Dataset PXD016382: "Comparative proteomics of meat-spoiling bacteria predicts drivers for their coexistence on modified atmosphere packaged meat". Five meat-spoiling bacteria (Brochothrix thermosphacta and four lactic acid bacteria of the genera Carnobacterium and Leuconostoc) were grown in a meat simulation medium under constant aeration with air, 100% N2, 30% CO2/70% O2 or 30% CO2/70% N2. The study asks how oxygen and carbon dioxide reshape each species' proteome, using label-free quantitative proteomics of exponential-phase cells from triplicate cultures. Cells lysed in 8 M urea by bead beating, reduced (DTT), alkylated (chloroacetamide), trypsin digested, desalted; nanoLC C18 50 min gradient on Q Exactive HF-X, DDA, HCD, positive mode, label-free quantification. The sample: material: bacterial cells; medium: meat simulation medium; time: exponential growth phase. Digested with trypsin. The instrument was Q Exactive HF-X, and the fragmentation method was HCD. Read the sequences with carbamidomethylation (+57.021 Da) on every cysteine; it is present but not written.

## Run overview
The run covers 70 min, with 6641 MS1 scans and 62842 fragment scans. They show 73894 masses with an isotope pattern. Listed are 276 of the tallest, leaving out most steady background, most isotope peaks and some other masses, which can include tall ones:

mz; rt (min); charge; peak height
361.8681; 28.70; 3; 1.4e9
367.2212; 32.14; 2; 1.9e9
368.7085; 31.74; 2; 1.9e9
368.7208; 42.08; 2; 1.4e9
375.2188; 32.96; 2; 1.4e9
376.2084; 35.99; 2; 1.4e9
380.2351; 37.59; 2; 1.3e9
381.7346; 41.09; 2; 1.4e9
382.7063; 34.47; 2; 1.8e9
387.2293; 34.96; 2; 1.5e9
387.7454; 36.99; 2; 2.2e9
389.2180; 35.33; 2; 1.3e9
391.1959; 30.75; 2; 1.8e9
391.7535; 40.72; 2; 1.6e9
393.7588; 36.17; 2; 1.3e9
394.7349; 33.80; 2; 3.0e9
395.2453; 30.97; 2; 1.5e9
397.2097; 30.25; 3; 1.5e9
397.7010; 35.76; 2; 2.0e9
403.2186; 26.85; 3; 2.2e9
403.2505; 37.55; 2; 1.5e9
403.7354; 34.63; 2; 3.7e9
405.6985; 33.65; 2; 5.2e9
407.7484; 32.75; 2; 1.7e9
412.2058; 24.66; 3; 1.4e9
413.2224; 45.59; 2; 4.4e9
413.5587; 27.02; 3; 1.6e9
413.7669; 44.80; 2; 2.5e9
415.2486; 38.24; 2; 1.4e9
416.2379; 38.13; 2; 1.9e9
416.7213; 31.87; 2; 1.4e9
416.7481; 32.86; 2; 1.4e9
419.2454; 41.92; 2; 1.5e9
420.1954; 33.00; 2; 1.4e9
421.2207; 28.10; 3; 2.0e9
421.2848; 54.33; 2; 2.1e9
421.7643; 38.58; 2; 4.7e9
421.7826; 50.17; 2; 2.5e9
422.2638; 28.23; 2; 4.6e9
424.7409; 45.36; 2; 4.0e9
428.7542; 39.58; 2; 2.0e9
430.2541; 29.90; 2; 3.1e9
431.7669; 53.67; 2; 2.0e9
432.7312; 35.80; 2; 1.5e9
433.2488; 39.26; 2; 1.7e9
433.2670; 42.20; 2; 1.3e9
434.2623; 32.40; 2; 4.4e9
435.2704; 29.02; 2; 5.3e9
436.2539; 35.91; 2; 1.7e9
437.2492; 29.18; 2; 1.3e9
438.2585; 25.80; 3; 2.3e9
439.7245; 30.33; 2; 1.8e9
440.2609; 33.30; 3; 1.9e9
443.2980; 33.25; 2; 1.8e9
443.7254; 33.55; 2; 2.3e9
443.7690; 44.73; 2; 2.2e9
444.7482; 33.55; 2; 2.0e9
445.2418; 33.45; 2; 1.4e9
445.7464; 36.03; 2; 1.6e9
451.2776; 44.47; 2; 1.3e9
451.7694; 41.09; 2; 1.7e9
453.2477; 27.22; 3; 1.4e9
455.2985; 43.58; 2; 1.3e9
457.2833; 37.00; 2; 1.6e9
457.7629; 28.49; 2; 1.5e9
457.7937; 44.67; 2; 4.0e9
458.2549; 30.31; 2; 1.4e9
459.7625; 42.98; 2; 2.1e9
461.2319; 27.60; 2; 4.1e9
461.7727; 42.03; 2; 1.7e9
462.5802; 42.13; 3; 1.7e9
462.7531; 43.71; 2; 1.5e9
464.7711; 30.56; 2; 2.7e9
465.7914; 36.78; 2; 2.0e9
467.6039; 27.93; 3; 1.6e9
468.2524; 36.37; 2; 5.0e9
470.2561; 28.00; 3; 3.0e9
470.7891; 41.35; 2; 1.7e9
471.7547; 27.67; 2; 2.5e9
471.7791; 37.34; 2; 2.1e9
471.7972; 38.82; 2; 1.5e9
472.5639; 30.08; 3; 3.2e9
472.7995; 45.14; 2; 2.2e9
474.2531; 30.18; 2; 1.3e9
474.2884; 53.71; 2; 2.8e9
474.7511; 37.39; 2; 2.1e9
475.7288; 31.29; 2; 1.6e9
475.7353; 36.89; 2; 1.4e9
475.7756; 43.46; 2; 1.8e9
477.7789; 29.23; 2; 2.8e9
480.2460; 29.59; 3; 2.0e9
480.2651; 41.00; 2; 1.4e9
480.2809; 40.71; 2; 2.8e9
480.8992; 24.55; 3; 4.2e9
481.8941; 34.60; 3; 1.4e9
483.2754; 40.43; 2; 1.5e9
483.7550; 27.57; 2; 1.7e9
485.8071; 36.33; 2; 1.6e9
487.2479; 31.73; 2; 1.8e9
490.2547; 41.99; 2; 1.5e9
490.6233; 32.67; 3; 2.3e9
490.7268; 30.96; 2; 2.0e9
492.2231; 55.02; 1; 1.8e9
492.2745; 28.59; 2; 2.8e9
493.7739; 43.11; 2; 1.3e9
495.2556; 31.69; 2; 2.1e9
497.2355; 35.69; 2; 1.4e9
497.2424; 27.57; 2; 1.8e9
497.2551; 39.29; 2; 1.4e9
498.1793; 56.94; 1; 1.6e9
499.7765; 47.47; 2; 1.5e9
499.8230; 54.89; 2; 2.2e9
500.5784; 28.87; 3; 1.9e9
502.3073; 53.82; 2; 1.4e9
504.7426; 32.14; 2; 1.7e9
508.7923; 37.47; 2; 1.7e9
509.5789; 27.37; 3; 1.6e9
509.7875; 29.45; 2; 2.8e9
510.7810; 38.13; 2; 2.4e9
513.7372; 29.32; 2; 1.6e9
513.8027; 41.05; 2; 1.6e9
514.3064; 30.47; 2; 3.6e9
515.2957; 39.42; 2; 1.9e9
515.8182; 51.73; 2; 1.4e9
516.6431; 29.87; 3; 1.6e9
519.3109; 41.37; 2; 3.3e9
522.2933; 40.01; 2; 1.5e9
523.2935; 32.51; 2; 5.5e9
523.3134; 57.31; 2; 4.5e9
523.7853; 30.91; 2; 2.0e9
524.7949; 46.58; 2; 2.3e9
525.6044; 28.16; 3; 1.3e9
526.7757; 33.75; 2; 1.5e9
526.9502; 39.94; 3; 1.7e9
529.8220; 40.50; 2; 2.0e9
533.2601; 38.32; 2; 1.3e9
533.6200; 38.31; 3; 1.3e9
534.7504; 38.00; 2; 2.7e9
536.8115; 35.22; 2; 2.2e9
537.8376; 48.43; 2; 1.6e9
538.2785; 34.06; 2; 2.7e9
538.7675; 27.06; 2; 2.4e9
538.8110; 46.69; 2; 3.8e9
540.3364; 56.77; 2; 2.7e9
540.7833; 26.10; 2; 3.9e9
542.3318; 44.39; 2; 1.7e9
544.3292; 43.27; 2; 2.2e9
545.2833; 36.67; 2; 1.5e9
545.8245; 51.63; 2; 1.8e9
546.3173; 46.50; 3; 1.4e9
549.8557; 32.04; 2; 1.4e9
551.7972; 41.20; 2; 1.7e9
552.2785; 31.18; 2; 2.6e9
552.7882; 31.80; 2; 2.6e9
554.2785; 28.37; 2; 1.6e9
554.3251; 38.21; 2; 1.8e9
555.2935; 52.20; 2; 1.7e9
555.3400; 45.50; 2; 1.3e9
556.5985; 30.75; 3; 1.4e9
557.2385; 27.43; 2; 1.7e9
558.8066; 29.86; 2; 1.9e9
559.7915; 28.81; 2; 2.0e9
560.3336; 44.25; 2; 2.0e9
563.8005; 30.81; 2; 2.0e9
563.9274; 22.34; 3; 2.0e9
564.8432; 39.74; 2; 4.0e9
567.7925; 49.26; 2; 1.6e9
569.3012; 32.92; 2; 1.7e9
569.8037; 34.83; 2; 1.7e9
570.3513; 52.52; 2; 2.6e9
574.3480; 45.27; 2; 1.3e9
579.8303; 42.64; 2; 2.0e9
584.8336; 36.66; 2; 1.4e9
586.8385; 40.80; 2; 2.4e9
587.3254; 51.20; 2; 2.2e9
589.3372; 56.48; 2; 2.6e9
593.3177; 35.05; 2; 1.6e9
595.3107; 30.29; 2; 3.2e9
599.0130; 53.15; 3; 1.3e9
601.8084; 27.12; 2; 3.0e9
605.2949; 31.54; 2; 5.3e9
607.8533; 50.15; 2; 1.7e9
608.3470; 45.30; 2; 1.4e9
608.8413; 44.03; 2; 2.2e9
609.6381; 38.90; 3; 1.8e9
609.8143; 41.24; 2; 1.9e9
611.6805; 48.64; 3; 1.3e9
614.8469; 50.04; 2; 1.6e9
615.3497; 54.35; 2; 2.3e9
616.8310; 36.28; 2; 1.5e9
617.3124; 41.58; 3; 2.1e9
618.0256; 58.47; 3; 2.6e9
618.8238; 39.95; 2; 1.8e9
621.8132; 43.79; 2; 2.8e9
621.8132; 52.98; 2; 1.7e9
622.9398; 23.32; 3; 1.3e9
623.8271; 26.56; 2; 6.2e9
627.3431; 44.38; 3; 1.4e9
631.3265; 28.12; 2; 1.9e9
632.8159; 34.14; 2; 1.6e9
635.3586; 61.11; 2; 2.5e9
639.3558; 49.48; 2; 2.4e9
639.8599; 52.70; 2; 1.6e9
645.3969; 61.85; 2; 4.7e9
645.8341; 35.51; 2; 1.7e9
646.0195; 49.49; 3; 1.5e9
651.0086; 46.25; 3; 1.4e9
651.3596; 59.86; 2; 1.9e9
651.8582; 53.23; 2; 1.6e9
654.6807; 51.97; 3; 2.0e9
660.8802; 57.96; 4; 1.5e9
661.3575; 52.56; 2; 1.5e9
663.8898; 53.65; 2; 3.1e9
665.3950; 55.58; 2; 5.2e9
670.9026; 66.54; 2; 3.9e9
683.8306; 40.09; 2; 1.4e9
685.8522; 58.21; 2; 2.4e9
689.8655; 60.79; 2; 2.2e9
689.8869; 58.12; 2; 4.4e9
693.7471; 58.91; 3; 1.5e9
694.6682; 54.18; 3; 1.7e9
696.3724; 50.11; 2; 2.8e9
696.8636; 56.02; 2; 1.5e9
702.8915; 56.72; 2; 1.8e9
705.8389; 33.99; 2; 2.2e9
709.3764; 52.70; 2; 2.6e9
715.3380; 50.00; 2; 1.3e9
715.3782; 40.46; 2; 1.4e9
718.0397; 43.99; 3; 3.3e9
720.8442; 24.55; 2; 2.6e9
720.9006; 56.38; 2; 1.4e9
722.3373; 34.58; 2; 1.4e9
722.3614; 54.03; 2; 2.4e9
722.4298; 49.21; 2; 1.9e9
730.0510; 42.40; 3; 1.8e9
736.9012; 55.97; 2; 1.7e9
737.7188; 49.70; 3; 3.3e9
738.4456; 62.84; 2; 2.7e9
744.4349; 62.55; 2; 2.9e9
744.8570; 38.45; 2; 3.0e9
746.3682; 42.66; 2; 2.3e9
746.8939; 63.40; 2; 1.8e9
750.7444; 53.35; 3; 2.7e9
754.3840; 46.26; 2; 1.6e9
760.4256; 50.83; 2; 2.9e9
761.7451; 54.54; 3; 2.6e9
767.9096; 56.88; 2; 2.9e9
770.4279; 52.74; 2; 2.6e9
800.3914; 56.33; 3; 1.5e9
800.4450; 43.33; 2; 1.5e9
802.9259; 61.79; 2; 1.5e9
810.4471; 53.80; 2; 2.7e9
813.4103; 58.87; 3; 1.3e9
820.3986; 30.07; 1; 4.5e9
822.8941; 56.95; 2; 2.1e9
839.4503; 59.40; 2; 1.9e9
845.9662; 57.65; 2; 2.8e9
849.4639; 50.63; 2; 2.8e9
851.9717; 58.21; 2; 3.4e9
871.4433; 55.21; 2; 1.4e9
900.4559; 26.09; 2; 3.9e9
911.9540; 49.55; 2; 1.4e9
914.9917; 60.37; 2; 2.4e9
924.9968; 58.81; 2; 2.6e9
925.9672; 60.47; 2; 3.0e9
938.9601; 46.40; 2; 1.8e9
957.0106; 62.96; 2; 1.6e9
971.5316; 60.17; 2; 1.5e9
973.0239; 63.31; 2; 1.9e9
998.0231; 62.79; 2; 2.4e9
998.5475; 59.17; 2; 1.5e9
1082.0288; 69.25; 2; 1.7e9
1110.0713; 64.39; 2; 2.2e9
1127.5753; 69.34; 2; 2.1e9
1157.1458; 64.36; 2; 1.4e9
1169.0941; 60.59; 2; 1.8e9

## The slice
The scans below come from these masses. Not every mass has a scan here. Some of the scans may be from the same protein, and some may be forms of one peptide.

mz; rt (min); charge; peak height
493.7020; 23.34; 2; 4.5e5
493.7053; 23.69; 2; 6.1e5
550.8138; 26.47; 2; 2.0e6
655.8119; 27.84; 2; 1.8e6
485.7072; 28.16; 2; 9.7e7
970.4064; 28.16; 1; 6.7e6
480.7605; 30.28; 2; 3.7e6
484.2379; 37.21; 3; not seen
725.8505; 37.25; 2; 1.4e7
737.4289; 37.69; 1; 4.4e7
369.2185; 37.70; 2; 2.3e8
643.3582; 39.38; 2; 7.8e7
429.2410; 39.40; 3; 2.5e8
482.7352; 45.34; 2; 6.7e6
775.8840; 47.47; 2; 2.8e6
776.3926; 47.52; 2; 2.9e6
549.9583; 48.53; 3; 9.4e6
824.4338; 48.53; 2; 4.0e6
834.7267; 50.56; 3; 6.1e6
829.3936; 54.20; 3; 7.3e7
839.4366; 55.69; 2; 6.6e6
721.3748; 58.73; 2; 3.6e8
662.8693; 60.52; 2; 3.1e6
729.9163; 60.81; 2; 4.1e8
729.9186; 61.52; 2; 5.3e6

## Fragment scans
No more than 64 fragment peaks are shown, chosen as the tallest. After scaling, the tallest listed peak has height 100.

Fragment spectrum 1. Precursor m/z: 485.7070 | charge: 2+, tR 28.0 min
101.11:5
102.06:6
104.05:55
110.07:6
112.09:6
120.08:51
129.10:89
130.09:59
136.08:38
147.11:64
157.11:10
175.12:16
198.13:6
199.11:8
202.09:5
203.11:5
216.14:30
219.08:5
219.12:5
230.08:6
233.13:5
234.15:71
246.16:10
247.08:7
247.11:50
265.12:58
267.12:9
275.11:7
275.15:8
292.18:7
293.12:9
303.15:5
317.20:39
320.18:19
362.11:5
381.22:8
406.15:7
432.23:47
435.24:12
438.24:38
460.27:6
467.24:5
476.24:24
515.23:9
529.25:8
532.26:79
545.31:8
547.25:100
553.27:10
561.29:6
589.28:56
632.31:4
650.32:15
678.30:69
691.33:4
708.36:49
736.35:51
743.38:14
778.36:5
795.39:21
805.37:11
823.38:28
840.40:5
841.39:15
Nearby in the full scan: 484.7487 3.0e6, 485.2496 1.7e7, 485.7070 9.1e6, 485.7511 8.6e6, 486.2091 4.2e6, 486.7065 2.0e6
Peptide: EYMDDAAR (confidence 0.99)
Source protein: Nitroreductase family protein (RAK27_17615, A0AAW9JVB8)
Fragment ions: 102.06 a1; 104.05 immonium M; 112.09 immonium R-17; 136.08 immonium Y; 157.11 y1-18; 175.12 y1; 246.16 y2; 265.12 a2; 275.11 b2-18; 293.12 b2; 317.20 y3; 362.11 internal MDD; 406.15 b3-18; 432.23 y4; 529.25 y5-18; 547.25 y5; 678.30 y6

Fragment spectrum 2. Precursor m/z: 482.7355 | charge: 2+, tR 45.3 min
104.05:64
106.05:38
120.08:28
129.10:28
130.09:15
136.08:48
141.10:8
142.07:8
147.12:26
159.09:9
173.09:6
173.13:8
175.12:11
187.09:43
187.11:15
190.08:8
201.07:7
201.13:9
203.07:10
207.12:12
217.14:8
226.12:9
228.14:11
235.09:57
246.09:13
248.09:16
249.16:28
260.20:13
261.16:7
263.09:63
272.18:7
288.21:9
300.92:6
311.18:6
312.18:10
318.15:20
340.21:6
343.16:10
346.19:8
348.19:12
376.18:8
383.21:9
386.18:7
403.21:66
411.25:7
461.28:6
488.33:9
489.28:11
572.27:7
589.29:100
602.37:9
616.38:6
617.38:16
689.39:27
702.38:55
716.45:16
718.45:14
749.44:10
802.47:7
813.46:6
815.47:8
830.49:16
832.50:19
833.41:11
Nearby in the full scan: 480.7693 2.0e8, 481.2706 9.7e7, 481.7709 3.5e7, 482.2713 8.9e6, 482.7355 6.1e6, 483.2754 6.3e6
Peptide: MMIWGGGGR (confidence 0.99)
Source protein: Protease HtpX homolog (htpX, A0AAW9JVF6)
Fragment ions: 104.05 immonium M; 159.09 immonium W; 175.12 y1; 235.09 a2; 263.09 b2; 346.19 y4; 376.18 b3; 386.18 y5-17; 403.21 y5; 572.27 y6-17; 589.29 y6; 702.38 y7

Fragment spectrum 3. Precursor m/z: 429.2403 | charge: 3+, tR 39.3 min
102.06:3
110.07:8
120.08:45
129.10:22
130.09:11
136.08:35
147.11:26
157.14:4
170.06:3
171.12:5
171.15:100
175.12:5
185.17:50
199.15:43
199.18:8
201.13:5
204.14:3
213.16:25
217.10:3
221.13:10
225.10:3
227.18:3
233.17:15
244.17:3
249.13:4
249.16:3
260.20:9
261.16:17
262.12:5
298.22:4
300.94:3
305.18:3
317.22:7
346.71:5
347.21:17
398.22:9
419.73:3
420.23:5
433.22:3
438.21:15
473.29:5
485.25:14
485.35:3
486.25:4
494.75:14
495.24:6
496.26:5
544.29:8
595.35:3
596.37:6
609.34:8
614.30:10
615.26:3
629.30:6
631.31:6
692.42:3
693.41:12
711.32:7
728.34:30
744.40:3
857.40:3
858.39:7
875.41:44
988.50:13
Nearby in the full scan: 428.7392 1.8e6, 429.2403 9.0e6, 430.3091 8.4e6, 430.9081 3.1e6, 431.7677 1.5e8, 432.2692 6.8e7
Peptide: VVVLFNESHNK (confidence 0.99)
Source protein: Nitroreductase family protein (RAK27_17615, A0AAW9JVB8)
Fragment ions: 102.06 immonium E; 110.07 immonium H; 120.08 immonium F; 129.10 y1-18; 130.09 y1-17; 147.11 y1; 171.15 a2; 185.17 internal VL-28; 199.15 b2; 213.16 internal VL; 225.10 internal SH; 261.16 y2; 262.12 internal FN; 298.22 b3; 398.22 y3; 438.21 y7^2; 485.25 y4; 494.75 y8^2; 544.29 y9^2; 614.30 y5; 711.32 y6-17; 728.34 y6; 857.40 y7-18; 858.39 y7-17; 875.41 y7; 988.50 y8

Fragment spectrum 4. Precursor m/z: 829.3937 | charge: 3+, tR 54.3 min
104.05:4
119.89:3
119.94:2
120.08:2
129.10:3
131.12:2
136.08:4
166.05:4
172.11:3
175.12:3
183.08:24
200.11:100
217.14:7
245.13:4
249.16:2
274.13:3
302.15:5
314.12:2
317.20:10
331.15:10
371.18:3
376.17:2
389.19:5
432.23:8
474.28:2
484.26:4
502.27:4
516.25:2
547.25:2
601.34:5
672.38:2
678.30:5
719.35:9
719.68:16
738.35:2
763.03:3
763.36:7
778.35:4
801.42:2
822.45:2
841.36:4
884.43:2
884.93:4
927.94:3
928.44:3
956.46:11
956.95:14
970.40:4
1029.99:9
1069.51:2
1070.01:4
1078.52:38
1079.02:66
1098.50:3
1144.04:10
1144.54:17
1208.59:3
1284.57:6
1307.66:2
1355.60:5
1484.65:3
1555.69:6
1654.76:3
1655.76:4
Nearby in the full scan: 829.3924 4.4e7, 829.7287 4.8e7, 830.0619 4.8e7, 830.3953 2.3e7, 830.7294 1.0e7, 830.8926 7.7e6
Compared with scan 1, the neutral mass is about 1515.76 Da heavier. The peaks in common include that scan's y1, y3, y4, y5 and y6.
Peptide: AQMPFGSIVAEAGEKEYMDDAAR (confidence 0.99)
Source protein: Nitroreductase family protein (RAK27_17615, A0AAW9JVB8)
Fragment ions: 104.05 immonium M; 120.08 immonium F; 136.08 immonium Y; 172.11 a2; 175.12 y1; 183.08 b2-17; 200.11 b2; 217.14 internal PF-28; 245.13 internal PF; 302.15 internal PFG; 314.12 b3-17; 317.20 y3; 331.15 b3; 376.17 internal MPF; 389.19 internal PFGS; 432.23 y4; 502.27 internal PFGSI; 547.25 y5; 601.34 internal PFGSIV; 678.30 y6; 719.35 y20^3; 719.68 y20^3+i; 763.03 y21^3; 763.36 y21^3+i; 778.35 y14^2; 841.36 y7; 884.43 y16^2; 884.93 y16^2+i; 927.94 y17^2; 928.44 y17^2+i; 956.46 y18^2; 956.95 y18^2+i; 970.40 y8; 1029.99 y19^2; 1069.51 y20-18^2; 1070.01 y20-17^2; 1078.52 y20^2; 1079.02 y20^2+i; 1098.50 y9; 1144.04 y21^2; 1144.54 y21^2+i; 1284.57 y11; 1355.60 y12; 1484.65 y13; 1555.69 y14; 1654.76 y15; 1655.76 y15+i

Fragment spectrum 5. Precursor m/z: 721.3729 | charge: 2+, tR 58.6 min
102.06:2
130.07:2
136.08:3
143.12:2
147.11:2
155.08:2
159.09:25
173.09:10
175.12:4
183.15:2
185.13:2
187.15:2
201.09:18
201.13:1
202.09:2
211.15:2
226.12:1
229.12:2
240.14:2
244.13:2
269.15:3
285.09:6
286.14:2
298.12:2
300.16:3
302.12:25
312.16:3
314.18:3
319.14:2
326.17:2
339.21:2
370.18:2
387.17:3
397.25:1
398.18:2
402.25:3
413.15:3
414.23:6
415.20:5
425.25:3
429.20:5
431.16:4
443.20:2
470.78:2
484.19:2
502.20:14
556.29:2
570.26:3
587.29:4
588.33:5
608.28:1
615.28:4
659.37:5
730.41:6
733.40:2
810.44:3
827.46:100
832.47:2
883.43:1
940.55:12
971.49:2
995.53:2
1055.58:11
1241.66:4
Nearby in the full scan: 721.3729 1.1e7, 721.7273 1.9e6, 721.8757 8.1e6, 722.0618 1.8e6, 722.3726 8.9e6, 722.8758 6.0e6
Peptide: AEWDLPAAWNLR (confidence 0.99)
Source protein: Nitroreductase family protein (RAK27_17615, A0AAW9JVB8)
Fragment ions: 102.06 immonium E; 159.09 immonium W; 173.09 a2; 175.12 y1; 183.15 internal LP-28; 201.09 b2; 201.13 internal DL-28; 211.15 internal LP; 229.12 internal DL; 240.14 internal PAA; 302.12 internal WD; 326.17 internal DLP; 387.17 b3; 402.25 y3; 413.15 internal EWD-18; 414.23 y7^2; 415.20 internal WDL; 431.16 internal EWD; 470.78 y8^2; 484.19 b4-18; 502.20 b4; 587.29 a5; 588.33 y4; 615.28 b5; 659.37 y5; 730.41 y6; 810.44 y7-17; 827.46 y7; 940.55 y8; 1055.58 y9; 1241.66 y10

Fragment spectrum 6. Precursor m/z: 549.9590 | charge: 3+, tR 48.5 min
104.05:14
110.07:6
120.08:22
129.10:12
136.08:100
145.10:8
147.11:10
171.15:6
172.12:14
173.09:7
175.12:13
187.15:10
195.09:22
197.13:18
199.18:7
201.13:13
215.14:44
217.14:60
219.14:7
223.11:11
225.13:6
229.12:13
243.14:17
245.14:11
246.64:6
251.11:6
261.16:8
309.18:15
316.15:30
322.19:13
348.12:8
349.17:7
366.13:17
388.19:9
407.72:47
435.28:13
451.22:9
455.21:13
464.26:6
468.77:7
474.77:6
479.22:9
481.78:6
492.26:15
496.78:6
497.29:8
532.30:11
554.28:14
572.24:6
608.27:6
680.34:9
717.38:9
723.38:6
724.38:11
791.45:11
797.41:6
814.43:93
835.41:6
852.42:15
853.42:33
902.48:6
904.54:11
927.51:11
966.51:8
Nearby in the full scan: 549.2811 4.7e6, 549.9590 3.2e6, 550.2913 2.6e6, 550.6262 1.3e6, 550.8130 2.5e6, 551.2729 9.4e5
Peptide: ELYSDIIPGYHVNK (confidence 0.99)
Source protein: MmcQ/YjbR family DNA-binding protein (RAK27_09420, A0AAW9JQX5)
Fragment ions: 110.07 immonium H; 129.10 y1-18; 136.08 immonium Y; 147.11 y1; 215.14 a2; 225.13 b2-18; 243.14 b2; 261.16 y2; 316.15 internal SDI; 348.12 internal YSD-18; 366.13 internal YSD; 388.19 b3-18; 407.72 y7^2; 455.21 internal PGYH; 464.26 y8^2; 479.22 internal LYSD; 497.29 y4; 554.28 internal PGYHV; 608.27 b5; 717.38 y6; 797.41 y7-17; 814.43 y7; 927.51 y8
Further peaks fit a co-eluting peptide: MIEFNISDK, 2+, precursor 548.78. Ions: 245.14 b2; 349.17 y3; 723.38 y6; 835.41 b7; 852.42 y7

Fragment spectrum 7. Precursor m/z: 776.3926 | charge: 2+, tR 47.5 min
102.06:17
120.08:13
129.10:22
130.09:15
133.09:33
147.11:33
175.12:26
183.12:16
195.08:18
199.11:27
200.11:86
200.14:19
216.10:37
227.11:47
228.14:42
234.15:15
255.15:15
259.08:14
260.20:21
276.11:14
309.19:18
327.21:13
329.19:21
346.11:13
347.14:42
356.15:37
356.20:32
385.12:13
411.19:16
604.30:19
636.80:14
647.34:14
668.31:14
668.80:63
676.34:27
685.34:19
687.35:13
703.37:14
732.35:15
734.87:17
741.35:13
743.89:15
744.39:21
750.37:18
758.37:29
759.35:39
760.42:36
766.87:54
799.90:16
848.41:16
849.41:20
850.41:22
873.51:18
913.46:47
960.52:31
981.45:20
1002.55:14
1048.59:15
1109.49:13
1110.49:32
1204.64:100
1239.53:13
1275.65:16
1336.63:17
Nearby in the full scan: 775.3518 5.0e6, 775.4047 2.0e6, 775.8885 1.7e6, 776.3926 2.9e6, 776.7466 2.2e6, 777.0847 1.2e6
Peptide: AQM(+15.99)PFGSIVAEAGEK selected as M+1 (confidence 0.75)
Source protein: Nitroreductase family protein (RAK27_17615, A0AAW9JVB8), if the peptide is right
Fragment ions: 102.06 immonium E; 120.08 immonium F; 129.10 y1-18; 130.09 y1-17; 147.11 y1; 200.11 b2; 347.14 b3; 604.30 y6; 676.34 y13^2; 703.37 y7; 743.89 prec-64^2; 744.39 prec-64^2+i; 848.41 b8; 849.41 b8+i; 960.52 y10; 1204.64 y12

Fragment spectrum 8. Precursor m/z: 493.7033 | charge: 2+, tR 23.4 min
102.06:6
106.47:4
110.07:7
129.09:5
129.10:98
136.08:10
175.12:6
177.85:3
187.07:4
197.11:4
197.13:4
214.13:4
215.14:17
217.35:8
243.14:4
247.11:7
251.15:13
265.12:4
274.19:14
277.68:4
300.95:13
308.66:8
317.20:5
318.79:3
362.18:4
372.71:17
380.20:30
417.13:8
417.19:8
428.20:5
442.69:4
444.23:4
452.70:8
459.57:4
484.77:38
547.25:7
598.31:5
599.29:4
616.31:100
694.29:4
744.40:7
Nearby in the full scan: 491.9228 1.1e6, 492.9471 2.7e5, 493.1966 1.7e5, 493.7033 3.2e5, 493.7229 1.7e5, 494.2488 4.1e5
Compared with scan 1, the neutral mass is about 15.99 Da heavier. Recurring here: that scan's y1, y3 and y5. Moved by the same mass: scan 1's y6 to 694.29.
Peptide: EYM(+15.99)DDAAR (confidence 0.90)
Source protein: Nitroreductase family protein (RAK27_17615, A0AAW9JVB8)
Fragment ions: 102.06 a1; 136.08 immonium Y; 175.12 y1; 265.12 a2; 317.20 y3; 547.25 y5; 694.29 y6

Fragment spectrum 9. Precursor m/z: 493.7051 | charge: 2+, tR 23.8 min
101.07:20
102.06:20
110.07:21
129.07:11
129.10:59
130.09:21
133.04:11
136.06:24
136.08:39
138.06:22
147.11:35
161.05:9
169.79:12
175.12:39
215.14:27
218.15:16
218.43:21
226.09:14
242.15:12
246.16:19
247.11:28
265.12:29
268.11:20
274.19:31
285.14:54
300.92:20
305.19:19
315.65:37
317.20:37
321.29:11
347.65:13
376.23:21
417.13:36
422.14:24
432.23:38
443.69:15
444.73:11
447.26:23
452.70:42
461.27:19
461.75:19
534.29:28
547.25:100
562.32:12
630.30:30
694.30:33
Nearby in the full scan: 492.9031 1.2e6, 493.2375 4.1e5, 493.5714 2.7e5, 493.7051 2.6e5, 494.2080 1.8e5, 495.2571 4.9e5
Same precursor as scan 8 and at about the same time. Shared peaks include that scan's y1, y3, y5 and y6.
Peptide: EYM(+15.99)DDAAR (confidence 0.99)
Source protein: Nitroreductase family protein (RAK27_17615, A0AAW9JVB8)
Fragment ions: 102.06 a1; 136.08 immonium Y; 175.12 y1; 246.16 y2; 265.12 a2; 315.65 y6-64^2; 317.20 y3; 347.65 y6^2; 422.14 b3-18; 432.23 y4; 547.25 y5; 630.30 y6-64; 694.30 y6

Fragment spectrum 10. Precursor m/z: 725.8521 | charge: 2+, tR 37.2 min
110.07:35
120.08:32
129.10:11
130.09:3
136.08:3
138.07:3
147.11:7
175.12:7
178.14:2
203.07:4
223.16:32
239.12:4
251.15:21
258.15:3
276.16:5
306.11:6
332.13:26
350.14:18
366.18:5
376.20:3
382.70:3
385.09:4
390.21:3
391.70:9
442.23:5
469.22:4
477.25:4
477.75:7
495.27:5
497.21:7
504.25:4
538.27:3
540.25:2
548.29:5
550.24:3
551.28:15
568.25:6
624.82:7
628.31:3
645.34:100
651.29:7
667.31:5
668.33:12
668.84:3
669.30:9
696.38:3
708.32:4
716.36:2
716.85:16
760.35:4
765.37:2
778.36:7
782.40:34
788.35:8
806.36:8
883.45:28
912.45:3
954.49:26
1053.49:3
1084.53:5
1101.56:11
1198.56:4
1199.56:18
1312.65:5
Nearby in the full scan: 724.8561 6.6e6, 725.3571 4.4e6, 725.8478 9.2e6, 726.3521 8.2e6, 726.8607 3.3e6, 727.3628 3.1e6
Peptide: DSFFATHPATSNR (confidence 0.99)
Source protein: Protease HtpX homolog (htpX, A0AAW9JVF6)
Fragment ions: 110.07 immonium H; 120.08 immonium F; 175.12 y1; 203.07 b2; 239.12 internal TH; 332.13 b3-18; 350.14 b3; 366.18 internal FFA; 382.70 y7-18^2; 391.70 y7^2; 442.23 y8^2; 469.22 a4; 477.75 y9^2; 497.21 b4; 540.25 a5; 548.29 y5; 550.24 b5-18; 551.28 y10^2; 568.25 b5; 624.82 y11^2; 628.31 y6-17; 645.34 y6; 651.29 b6-18; 716.85 prec-18^2; 765.37 y7-17; 778.36 a7; 782.40 y7; 788.35 b7-18; 806.36 b7; 883.45 y8; 954.49 y9; 1084.53 y10-17; 1101.56 y10

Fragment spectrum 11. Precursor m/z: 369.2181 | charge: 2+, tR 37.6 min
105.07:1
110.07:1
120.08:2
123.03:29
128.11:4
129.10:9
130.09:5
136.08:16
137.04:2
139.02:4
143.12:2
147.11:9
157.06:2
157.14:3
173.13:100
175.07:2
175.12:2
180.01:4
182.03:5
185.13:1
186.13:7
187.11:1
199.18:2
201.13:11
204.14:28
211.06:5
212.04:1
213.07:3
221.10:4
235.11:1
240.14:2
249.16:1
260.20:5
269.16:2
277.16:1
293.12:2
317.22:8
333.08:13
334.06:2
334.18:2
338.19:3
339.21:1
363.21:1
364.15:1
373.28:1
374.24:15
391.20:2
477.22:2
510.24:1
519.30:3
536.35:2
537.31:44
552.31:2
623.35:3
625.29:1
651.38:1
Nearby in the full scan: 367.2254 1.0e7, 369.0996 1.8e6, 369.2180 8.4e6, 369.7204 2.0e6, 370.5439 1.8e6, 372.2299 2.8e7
Peptide: SIYGIGK (confidence 0.85); else SIYGLGK (confidence 0.15)
These differ only by I and L, which have the same mass.
Source protein: Nitroreductase family protein (RAK27_17615, A0AAW9JVB8)
Fragment ions for the leading candidate: 129.10 y1-18; 130.09 y1-17; 136.08 immonium Y; 147.11 y1; 173.13 a2; 186.13 y2-18; 187.11 y2-17; 201.13 b2; 204.14 y2; 221.10 internal YG; 249.16 internal IY-28; 269.16 y5^2; 277.16 internal IY; 317.22 y3; 334.18 internal IYG; 374.24 y4; 391.20 internal YGIG; 537.31 y5

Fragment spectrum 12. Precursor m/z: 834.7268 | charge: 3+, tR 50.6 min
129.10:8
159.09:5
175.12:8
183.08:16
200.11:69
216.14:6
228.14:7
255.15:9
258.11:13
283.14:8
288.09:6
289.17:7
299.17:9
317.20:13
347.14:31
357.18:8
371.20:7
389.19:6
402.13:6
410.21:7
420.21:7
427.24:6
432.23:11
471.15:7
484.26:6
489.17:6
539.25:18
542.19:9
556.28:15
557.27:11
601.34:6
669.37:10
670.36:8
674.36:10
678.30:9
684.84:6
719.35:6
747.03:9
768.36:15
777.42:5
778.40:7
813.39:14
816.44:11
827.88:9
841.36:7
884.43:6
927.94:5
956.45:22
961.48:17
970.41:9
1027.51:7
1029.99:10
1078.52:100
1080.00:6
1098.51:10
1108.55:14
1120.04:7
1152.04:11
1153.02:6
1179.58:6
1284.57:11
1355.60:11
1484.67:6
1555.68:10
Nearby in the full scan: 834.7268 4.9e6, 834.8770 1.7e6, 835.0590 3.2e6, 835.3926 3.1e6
Against scan 4, this peptide measures about 16.00 Da heavier. The peaks in common include scan 4's y12, y14, y16^2, y17^2, y18^2, y19^2, y20^2 and y20^3. Shifted by that mass, divided by the ion's charge: that scan's b3 to 347.14, y21^2 to 1152.04, y21^3 to 768.36.
Peptide: AQM(+15.99)PFGSIVAEAGEKEYMDDAAR (confidence 0.99)
Source protein: Nitroreductase family protein (RAK27_17615, A0AAW9JVB8)
Fragment ions: 175.12 y1; 183.08 b2-17; 200.11 b2; 258.11 internal EAG; 283.14 b3-64; 317.20 y3; 347.14 b3; 371.20 internal VAEA; 389.19 internal PFGS; 432.23 y4; 601.34 internal PFGSIV; 678.30 y6; 719.35 y20^3; 768.36 y21^3; 813.39 prec-64^3; 827.88 y15^2; 841.36 y7; 884.43 y16^2; 927.94 y17^2; 956.45 y18^2; 970.41 y8; 1029.99 y19^2; 1078.52 y20^2; 1152.04 y21^2; 1284.57 y11; 1355.60 y12; 1555.68 y14

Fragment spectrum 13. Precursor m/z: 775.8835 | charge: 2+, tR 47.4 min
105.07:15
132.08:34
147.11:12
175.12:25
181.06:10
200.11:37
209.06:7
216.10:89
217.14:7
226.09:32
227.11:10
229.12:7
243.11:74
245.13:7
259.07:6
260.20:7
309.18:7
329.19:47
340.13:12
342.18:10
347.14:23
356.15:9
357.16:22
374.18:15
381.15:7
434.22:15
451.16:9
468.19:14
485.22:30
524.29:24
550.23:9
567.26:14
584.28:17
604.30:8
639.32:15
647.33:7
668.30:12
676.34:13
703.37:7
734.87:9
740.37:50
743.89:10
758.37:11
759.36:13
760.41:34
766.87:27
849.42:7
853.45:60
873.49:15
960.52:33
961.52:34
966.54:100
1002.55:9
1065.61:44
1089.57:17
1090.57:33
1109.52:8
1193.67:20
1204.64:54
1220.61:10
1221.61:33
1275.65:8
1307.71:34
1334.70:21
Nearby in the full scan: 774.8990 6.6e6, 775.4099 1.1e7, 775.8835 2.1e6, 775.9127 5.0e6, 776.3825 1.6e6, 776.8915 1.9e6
Compared with scan 12, the neutral mass is about 951.41 Da lighter. Recurring here: that scan's b2 and b3. Shifted by that mass, divided by the ion's charge: that scan's y21^2 to 676.34 (y13^2 here).
Peptide: AQM(+15.99)PFGSIVAEAGEK (confidence 0.90)
Source protein: Nitroreductase family protein (RAK27_17615, A0AAW9JVB8)
Fragment ions: 147.11 y1; 200.11 b2; 347.14 b3; 604.30 y6; 676.34 y13^2; 703.37 y7; 740.37 y14^2; 743.89 prec-64^2; 960.52 y10; 961.52 y10+i; 1089.57 y11-18; 1204.64 y12
Further peaks fit a co-eluting peptide: NQNQVLLTDTTFR, 2+, precursor 775.41. Ions: 175.12 y1; 243.11 b2; 357.16 b3; 485.22 b4; 524.29 y4; 584.28 b5; 639.32 y5; 853.45 y7; 966.54 y8; 1065.61 y9; 1193.67 y10; 1307.71 y11

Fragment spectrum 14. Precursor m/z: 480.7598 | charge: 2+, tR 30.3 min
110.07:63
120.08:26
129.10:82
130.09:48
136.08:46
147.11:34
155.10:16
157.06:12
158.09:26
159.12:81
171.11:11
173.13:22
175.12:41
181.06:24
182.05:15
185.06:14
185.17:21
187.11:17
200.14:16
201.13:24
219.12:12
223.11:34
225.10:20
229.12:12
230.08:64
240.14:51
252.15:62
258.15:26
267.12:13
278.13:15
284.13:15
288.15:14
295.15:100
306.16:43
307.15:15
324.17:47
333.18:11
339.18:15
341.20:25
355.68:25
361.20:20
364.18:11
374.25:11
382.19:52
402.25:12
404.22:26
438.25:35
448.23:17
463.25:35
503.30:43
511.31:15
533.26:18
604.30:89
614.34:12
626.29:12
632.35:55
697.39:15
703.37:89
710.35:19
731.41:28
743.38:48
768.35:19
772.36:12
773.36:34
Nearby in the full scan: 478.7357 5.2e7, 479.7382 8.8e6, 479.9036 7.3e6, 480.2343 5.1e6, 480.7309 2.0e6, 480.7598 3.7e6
Relative to scan 13, the neutral mass is about 590.25 Da lighter. The peaks in common include that scan's y1, y6 and y7.
Peptide: GSIVAEAGEK (confidence 0.99)
Source protein: Nitroreductase family protein (RAK27_17615, A0AAW9JVB8)
Fragment ions: 129.10 y1-18; 130.09 y1-17; 147.11 y1; 240.14 b3-18; 258.15 b3; 333.18 y3; 404.22 y4; 533.26 y5; 604.30 y6; 703.37 y7

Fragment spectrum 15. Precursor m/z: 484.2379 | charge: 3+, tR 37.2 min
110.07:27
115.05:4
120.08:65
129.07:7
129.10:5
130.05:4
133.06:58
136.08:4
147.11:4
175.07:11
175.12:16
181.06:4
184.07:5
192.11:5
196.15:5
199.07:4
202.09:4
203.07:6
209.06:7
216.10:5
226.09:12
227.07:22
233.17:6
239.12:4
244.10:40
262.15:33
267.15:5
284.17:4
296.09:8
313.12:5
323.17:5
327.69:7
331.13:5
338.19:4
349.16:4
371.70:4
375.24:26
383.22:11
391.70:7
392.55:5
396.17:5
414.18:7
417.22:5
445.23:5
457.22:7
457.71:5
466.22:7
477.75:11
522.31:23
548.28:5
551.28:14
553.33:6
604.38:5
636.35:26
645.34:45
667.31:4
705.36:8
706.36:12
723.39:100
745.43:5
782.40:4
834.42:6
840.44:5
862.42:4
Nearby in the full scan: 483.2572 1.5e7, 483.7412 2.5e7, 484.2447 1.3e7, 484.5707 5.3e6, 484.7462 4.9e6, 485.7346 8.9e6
Same neutral mass as scan 10, in a different charge state and at about the same time. Shared peaks include that scan's b2, y1, y5, y6, y7, y7^2, y9^2 and y10^2.
Peptide: DSFFATHPATSNR (confidence 0.90)
Source protein: Protease HtpX homolog (htpX, A0AAW9JVF6)
Fragment ions: 110.07 immonium H; 120.08 immonium F; 175.07 a2; 175.12 y1; 203.07 b2; 323.17 y6^2; 391.70 y7^2; 477.75 y9^2; 548.28 y5; 551.28 y10^2; 645.34 y6; 782.40 y7
Further peaks fit a co-eluting peptide: DQSNFLSR, 2+, precursor 483.74. Ions: 244.10 b2; 262.15 y2; 331.13 b3; 375.24 y3; 522.31 y4; 636.35 y5; 723.39 y6

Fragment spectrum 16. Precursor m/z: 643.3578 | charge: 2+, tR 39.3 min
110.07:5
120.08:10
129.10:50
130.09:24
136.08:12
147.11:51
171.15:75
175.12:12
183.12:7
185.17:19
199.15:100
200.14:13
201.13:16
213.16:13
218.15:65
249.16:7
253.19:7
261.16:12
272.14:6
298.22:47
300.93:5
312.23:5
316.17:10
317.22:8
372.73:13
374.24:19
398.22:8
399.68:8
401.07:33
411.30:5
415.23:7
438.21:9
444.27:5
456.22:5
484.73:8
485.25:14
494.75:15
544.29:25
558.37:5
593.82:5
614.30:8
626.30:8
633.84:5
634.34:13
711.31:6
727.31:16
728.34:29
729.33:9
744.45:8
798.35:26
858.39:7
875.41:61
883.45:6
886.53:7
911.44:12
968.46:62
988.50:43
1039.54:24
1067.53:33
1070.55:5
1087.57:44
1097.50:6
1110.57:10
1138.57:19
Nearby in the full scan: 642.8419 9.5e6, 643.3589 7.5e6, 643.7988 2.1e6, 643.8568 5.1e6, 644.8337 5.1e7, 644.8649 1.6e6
The same neutral mass as scan 3, in a different charge state and at about the same time. Recurring here: that scan's y4, y5, y6, y7, y7^2, y8, y8^2 and y9^2.
Peptide: VVVLFNESHNK (confidence 0.99)
Source protein: Nitroreductase family protein (RAK27_17615, A0AAW9JVB8)
Fragment ions: 110.07 immonium H; 120.08 immonium F; 129.10 y1-18; 130.09 y1-17; 147.11 y1; 171.15 a2; 185.17 internal VL-28; 199.15 b2; 213.16 internal VL; 261.16 y2; 298.22 b3; 312.23 internal VVL; 398.22 y3; 411.30 b4; 438.21 y7^2; 485.25 y4; 494.75 y8^2; 544.29 y9^2; 558.37 b5; 593.82 y10^2; 614.30 y5; 711.31 y6-17; 728.34 y6; 858.39 y7-17; 875.41 y7; 988.50 y8; 1070.55 y9-17; 1087.57 y9

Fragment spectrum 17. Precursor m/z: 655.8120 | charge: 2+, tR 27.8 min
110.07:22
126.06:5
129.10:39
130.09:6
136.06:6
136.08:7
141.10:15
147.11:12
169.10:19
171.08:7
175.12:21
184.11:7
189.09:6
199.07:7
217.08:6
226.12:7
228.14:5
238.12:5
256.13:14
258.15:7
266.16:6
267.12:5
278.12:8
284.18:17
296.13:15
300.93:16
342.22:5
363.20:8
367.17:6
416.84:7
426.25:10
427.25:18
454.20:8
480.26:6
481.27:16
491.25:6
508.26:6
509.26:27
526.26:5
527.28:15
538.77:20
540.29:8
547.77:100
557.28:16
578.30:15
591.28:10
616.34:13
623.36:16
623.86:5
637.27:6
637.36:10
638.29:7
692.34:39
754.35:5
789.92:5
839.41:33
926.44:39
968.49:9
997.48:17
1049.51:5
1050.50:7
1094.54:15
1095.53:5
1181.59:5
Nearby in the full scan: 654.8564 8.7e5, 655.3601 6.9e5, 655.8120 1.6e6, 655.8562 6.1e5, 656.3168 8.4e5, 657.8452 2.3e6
Peptide: ESPASFNSQTSR (confidence 0.99)
Source protein: Nitroreductase family protein (RAK27_17615, A0AAW9JVB8)
Fragment ions: 141.10 internal PA-28; 169.10 internal PA; 175.12 y1; 189.09 a2; 199.07 b2-18; 217.08 b2; 238.12 internal SPA-18; 256.13 internal SPA; 296.13 b3-18; 363.20 y3; 367.17 b4-18; 454.20 b5-18; 538.77 y10-18^2; 547.77 y10^2; 578.30 y5; 591.28 y11^2; 692.34 y6; 839.41 y7; 926.44 y8; 997.48 y9; 1094.54 y10

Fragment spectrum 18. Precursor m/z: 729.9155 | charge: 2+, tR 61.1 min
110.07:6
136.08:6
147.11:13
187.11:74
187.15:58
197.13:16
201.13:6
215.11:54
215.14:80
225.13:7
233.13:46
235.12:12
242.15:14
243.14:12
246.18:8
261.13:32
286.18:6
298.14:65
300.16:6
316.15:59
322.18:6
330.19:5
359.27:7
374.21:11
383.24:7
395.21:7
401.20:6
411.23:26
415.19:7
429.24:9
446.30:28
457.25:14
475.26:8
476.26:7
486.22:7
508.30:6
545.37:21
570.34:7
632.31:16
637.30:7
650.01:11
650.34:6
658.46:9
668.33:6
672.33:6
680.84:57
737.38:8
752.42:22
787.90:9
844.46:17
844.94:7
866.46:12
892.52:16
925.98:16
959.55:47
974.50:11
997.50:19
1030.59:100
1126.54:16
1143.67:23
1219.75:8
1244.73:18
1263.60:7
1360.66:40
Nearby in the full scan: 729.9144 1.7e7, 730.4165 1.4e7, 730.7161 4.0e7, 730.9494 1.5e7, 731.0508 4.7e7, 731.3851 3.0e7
Peptide: DVTLADDAIVSLVK (confidence 0.99)
Source protein: Nitroreductase family protein (RAK27_17615, A0AAW9JVB8)
Fragment ions: 147.11 y1; 187.11 a2; 187.15 internal TL-28; 197.13 internal TL-18; 201.13 internal VT; 215.11 b2; 215.14 internal TL; 246.18 y2; 286.18 internal TLA; 298.14 b3-18; 300.16 internal LAD; 316.15 b3; 359.27 y3; 411.23 b4-18; 415.19 internal LADD; 429.24 b4; 446.30 y4; 545.37 y5; 658.46 y6; 959.55 y9; 1030.59 y10; 1143.67 y11; 1244.73 y12

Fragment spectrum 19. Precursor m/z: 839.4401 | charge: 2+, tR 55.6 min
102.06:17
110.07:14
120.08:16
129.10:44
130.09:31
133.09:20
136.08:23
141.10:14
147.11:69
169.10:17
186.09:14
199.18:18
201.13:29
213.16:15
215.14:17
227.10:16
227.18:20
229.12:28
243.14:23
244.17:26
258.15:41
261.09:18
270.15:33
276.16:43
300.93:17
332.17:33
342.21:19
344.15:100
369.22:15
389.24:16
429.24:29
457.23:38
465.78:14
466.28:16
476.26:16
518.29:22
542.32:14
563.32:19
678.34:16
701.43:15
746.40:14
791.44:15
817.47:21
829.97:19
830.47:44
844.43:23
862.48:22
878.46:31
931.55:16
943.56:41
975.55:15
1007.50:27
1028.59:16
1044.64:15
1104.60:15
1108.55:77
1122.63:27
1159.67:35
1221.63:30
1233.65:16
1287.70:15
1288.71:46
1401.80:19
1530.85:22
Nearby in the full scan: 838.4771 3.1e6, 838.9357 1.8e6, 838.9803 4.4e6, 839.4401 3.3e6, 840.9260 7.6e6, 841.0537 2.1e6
Peptide: LDDLLTETVDSTVEK (confidence 0.99)
Source protein: Uncharacterized protein (RAK27_02935, A0AAW9JVE4)
Fragment ions: 102.06 immonium E; 129.10 y1-18; 130.09 y1-17; 147.11 y1; 201.13 a2; 229.12 b2; 258.15 y2-18; 276.16 y2; 342.21 internal DLL; 344.15 b3; 429.24 a4; 457.23 b4; 678.34 y6; 878.46 y8; 1007.50 y9; 1108.55 y10; 1221.63 y11

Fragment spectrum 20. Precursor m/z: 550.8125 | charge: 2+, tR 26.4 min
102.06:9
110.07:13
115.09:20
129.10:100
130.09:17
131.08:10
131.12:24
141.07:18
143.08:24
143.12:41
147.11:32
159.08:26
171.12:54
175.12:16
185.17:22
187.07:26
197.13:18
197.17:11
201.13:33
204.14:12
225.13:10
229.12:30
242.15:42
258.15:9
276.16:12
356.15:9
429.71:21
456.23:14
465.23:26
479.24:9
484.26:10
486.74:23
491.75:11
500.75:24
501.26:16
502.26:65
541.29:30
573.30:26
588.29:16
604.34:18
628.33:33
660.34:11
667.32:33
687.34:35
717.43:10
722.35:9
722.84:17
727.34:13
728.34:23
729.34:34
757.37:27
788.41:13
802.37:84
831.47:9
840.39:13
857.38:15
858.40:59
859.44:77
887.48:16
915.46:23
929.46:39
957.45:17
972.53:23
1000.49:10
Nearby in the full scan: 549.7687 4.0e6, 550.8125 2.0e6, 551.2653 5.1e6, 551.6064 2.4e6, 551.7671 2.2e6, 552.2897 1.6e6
Peptide: KIAQIENER (confidence 0.90)
Source protein: Uncharacterized protein (RAK27_02935, A0AAW9JVE4)
Fragment ions: 175.12 y1; 660.34 y5; 859.44 y7; 972.53 y8

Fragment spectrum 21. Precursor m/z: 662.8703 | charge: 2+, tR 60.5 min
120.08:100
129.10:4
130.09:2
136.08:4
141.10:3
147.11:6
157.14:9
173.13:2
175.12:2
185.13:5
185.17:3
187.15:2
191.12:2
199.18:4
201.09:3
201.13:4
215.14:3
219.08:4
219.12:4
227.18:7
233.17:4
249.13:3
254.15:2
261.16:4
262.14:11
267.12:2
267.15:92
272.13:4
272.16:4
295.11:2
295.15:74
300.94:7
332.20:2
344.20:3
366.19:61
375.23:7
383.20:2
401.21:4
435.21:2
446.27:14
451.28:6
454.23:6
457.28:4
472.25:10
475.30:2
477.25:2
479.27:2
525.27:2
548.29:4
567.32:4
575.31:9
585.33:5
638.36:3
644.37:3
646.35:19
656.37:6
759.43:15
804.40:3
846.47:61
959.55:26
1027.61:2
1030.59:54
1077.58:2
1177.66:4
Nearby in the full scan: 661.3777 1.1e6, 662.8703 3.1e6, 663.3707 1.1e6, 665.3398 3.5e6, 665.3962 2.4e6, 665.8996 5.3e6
Peptide: FFAISLAEAIDK (confidence 0.99)
Source protein: Uncharacterized protein (RAK27_02935, A0AAW9JVE4)
Fragment ions: 120.08 immonium F; 129.10 y1-18; 130.09 y1-17; 147.11 y1; 157.14 internal AI-28; 173.13 internal IS-28; 185.13 internal AI; 191.12 internal FA-28; 201.09 internal AE; 201.13 internal IS; 219.12 internal FA; 254.15 internal AIS-18; 262.14 y2; 267.15 a2; 272.13 internal AEA; 272.16 internal AIS; 295.15 b2; 332.20 internal FAI; 366.19 b3; 446.27 y4; 451.28 a4; 479.27 b4; 548.29 b5-18; 575.31 y5; 646.35 y6; 759.43 y7; 846.47 y8; 959.55 y9; 1030.59 y10; 1177.66 y11

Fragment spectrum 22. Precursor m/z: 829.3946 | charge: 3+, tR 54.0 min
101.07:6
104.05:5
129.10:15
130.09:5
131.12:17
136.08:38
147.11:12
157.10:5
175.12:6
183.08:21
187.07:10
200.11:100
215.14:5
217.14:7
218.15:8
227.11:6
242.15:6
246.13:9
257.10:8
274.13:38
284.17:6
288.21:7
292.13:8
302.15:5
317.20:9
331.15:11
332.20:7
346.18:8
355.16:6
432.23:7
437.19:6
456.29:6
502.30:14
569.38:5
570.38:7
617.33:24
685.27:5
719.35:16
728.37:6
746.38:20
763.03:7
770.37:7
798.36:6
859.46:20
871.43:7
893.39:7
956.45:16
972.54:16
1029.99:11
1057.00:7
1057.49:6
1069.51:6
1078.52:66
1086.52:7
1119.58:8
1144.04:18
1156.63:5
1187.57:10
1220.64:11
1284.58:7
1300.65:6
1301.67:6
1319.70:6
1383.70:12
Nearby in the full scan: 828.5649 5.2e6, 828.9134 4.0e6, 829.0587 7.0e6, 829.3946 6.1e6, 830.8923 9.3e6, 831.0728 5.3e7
Same precursor as scan 4 and at about the same time. The peaks in common include scan 4's y4, y11, y18^2, y19^2, y20^2, y20^3, y21^2 and y21^3.
Peptide: AQMPFGSIVAEAGEKEYMDDAAR (confidence 0.90)
Source protein: Nitroreductase family protein (RAK27_17615, A0AAW9JVB8)
Fragment ions: 101.07 immonium Q; 104.05 immonium M; 136.08 immonium Y; 175.12 y1; 183.08 b2-17; 187.07 internal GE; 200.11 b2; 292.13 internal FGS; 302.15 internal PFG; 317.20 y3; 331.15 b3; 432.23 y4; 719.35 y20^3; 763.03 y21^3; 956.45 y18^2; 1029.99 y19^2; 1069.51 y20-18^2; 1078.52 y20^2; 1144.04 y21^2; 1284.58 y11
Further peaks fit a co-eluting peptide: LCYTM(+15.99)LLENGLNAK, 2+, precursor 828.42. Ions: 147.11 y1; 218.15 y2; 274.13 b2; 332.20 y3; 437.19 b3; 502.30 y5; 685.27 b5; 798.36 b6

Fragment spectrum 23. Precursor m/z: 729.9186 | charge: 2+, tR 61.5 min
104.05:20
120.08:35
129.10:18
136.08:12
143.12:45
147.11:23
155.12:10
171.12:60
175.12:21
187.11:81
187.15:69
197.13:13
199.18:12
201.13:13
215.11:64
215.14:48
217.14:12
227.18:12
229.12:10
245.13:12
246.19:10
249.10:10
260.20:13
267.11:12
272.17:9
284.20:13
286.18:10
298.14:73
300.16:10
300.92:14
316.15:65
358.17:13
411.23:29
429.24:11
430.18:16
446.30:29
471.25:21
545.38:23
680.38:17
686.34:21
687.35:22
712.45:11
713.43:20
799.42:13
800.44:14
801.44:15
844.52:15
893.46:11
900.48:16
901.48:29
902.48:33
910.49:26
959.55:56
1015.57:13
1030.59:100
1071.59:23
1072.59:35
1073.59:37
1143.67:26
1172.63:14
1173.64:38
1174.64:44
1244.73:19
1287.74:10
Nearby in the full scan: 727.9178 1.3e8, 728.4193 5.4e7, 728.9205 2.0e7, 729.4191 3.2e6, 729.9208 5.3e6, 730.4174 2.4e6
Same precursor as scan 18 and at about the same time. Recurring here: that scan's y1, y2, y4, y5, y9, y10, y11 and y12.
Peptide: DVTLADDAIVSLVK (confidence 0.99)
Source protein: Nitroreductase family protein (RAK27_17615, A0AAW9JVB8)
Fragment ions: 129.10 y1-18; 147.11 y1; 187.11 a2; 215.11 b2; 246.19 y2; 284.20 internal AIV; 286.18 internal TLA; 298.14 b3-18; 300.16 internal LAD; 316.15 b3; 411.23 b4-18; 429.24 b4; 446.30 y4; 545.38 y5; 844.52 y8; 959.55 y9; 1030.59 y10; 1143.67 y11; 1244.73 y12

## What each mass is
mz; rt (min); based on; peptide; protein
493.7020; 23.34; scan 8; EYM(+15.99)DDAAR; Nitroreductase family protein (A0AAW9JVB8)
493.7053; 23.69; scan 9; EYM(+15.99)DDAAR; Nitroreductase family protein (A0AAW9JVB8)
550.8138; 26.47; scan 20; KIAQIENER; Uncharacterized protein (A0AAW9JVE4)
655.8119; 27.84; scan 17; ESPASFNSQTSR; Nitroreductase family protein (A0AAW9JVB8)
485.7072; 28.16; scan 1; EYMDDAAR; Nitroreductase family protein (A0AAW9JVB8)
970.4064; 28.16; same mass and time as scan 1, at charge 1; EYMDDAAR; Nitroreductase family protein (A0AAW9JVB8)
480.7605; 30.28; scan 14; GSIVAEAGEK; Nitroreductase family protein (A0AAW9JVB8)
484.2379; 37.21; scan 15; DSFFATHPATSNR; htpX
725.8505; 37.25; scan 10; DSFFATHPATSNR; htpX
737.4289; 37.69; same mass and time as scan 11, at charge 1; SIYGIGK; Nitroreductase family protein (A0AAW9JVB8)
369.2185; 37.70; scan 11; SIYGIGK; Nitroreductase family protein (A0AAW9JVB8)
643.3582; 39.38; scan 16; VVVLFNESHNK; Nitroreductase family protein (A0AAW9JVB8)
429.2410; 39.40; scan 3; VVVLFNESHNK; Nitroreductase family protein (A0AAW9JVB8)
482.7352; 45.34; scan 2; MMIWGGGGR; htpX
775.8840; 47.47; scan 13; AQM(+15.99)PFGSIVAEAGEK; Nitroreductase family protein (A0AAW9JVB8)
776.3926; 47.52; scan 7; AQM(+15.99)PFGSIVAEAGEK selected as M+1 (uncertain); Nitroreductase family protein (A0AAW9JVB8), if the peptide is right
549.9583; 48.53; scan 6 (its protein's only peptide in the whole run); ELYSDIIPGYHVNK; MmcQ/YjbR family DNA-binding protein (A0AAW9JQX5) (rests on one peptide)
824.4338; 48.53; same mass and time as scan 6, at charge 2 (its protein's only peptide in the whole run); ELYSDIIPGYHVNK; MmcQ/YjbR family DNA-binding protein (A0AAW9JQX5) (rests on one peptide)
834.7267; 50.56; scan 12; AQM(+15.99)PFGSIVAEAGEKEYMDDAAR; Nitroreductase family protein (A0AAW9JVB8)
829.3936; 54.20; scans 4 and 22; AQMPFGSIVAEAGEKEYMDDAAR; Nitroreductase family protein (A0AAW9JVB8)
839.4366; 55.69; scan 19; LDDLLTETVDSTVEK; Uncharacterized protein (A0AAW9JVE4)
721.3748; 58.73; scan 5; AEWDLPAAWNLR; Nitroreductase family protein (A0AAW9JVB8)
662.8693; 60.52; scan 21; FFAISLAEAIDK; Uncharacterized protein (A0AAW9JVE4)
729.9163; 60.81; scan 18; DVTLADDAIVSLVK; Nitroreductase family protein (A0AAW9JVB8)
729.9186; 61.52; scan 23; DVTLADDAIVSLVK; Nitroreductase family protein (A0AAW9JVB8)

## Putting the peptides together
- Scans 1, 3, 4, 5, 8, 9, 11, 12, 13, 14, 16, 17, 18, 22 and 23: 9 peptides of Nitroreductase family protein (RAK27_17615, A0AAW9JVB8). These scans cover residues 14-34, 39-61 and 160-194 of its 199 residues. Scan 7 may belong here too.
- Scans 2, 10 and 15: 2 peptides of Protease HtpX homolog (htpX, A0AAW9JVF6). These scans cover residues 177-185 and 281-293 of its 300 residues.
- Scans 19, 20 and 21: 3 peptides of Uncharacterized protein (RAK27_02935, A0AAW9JVE4). These scans cover residues 136-147, 207-221 and 330-338 of its 558 residues.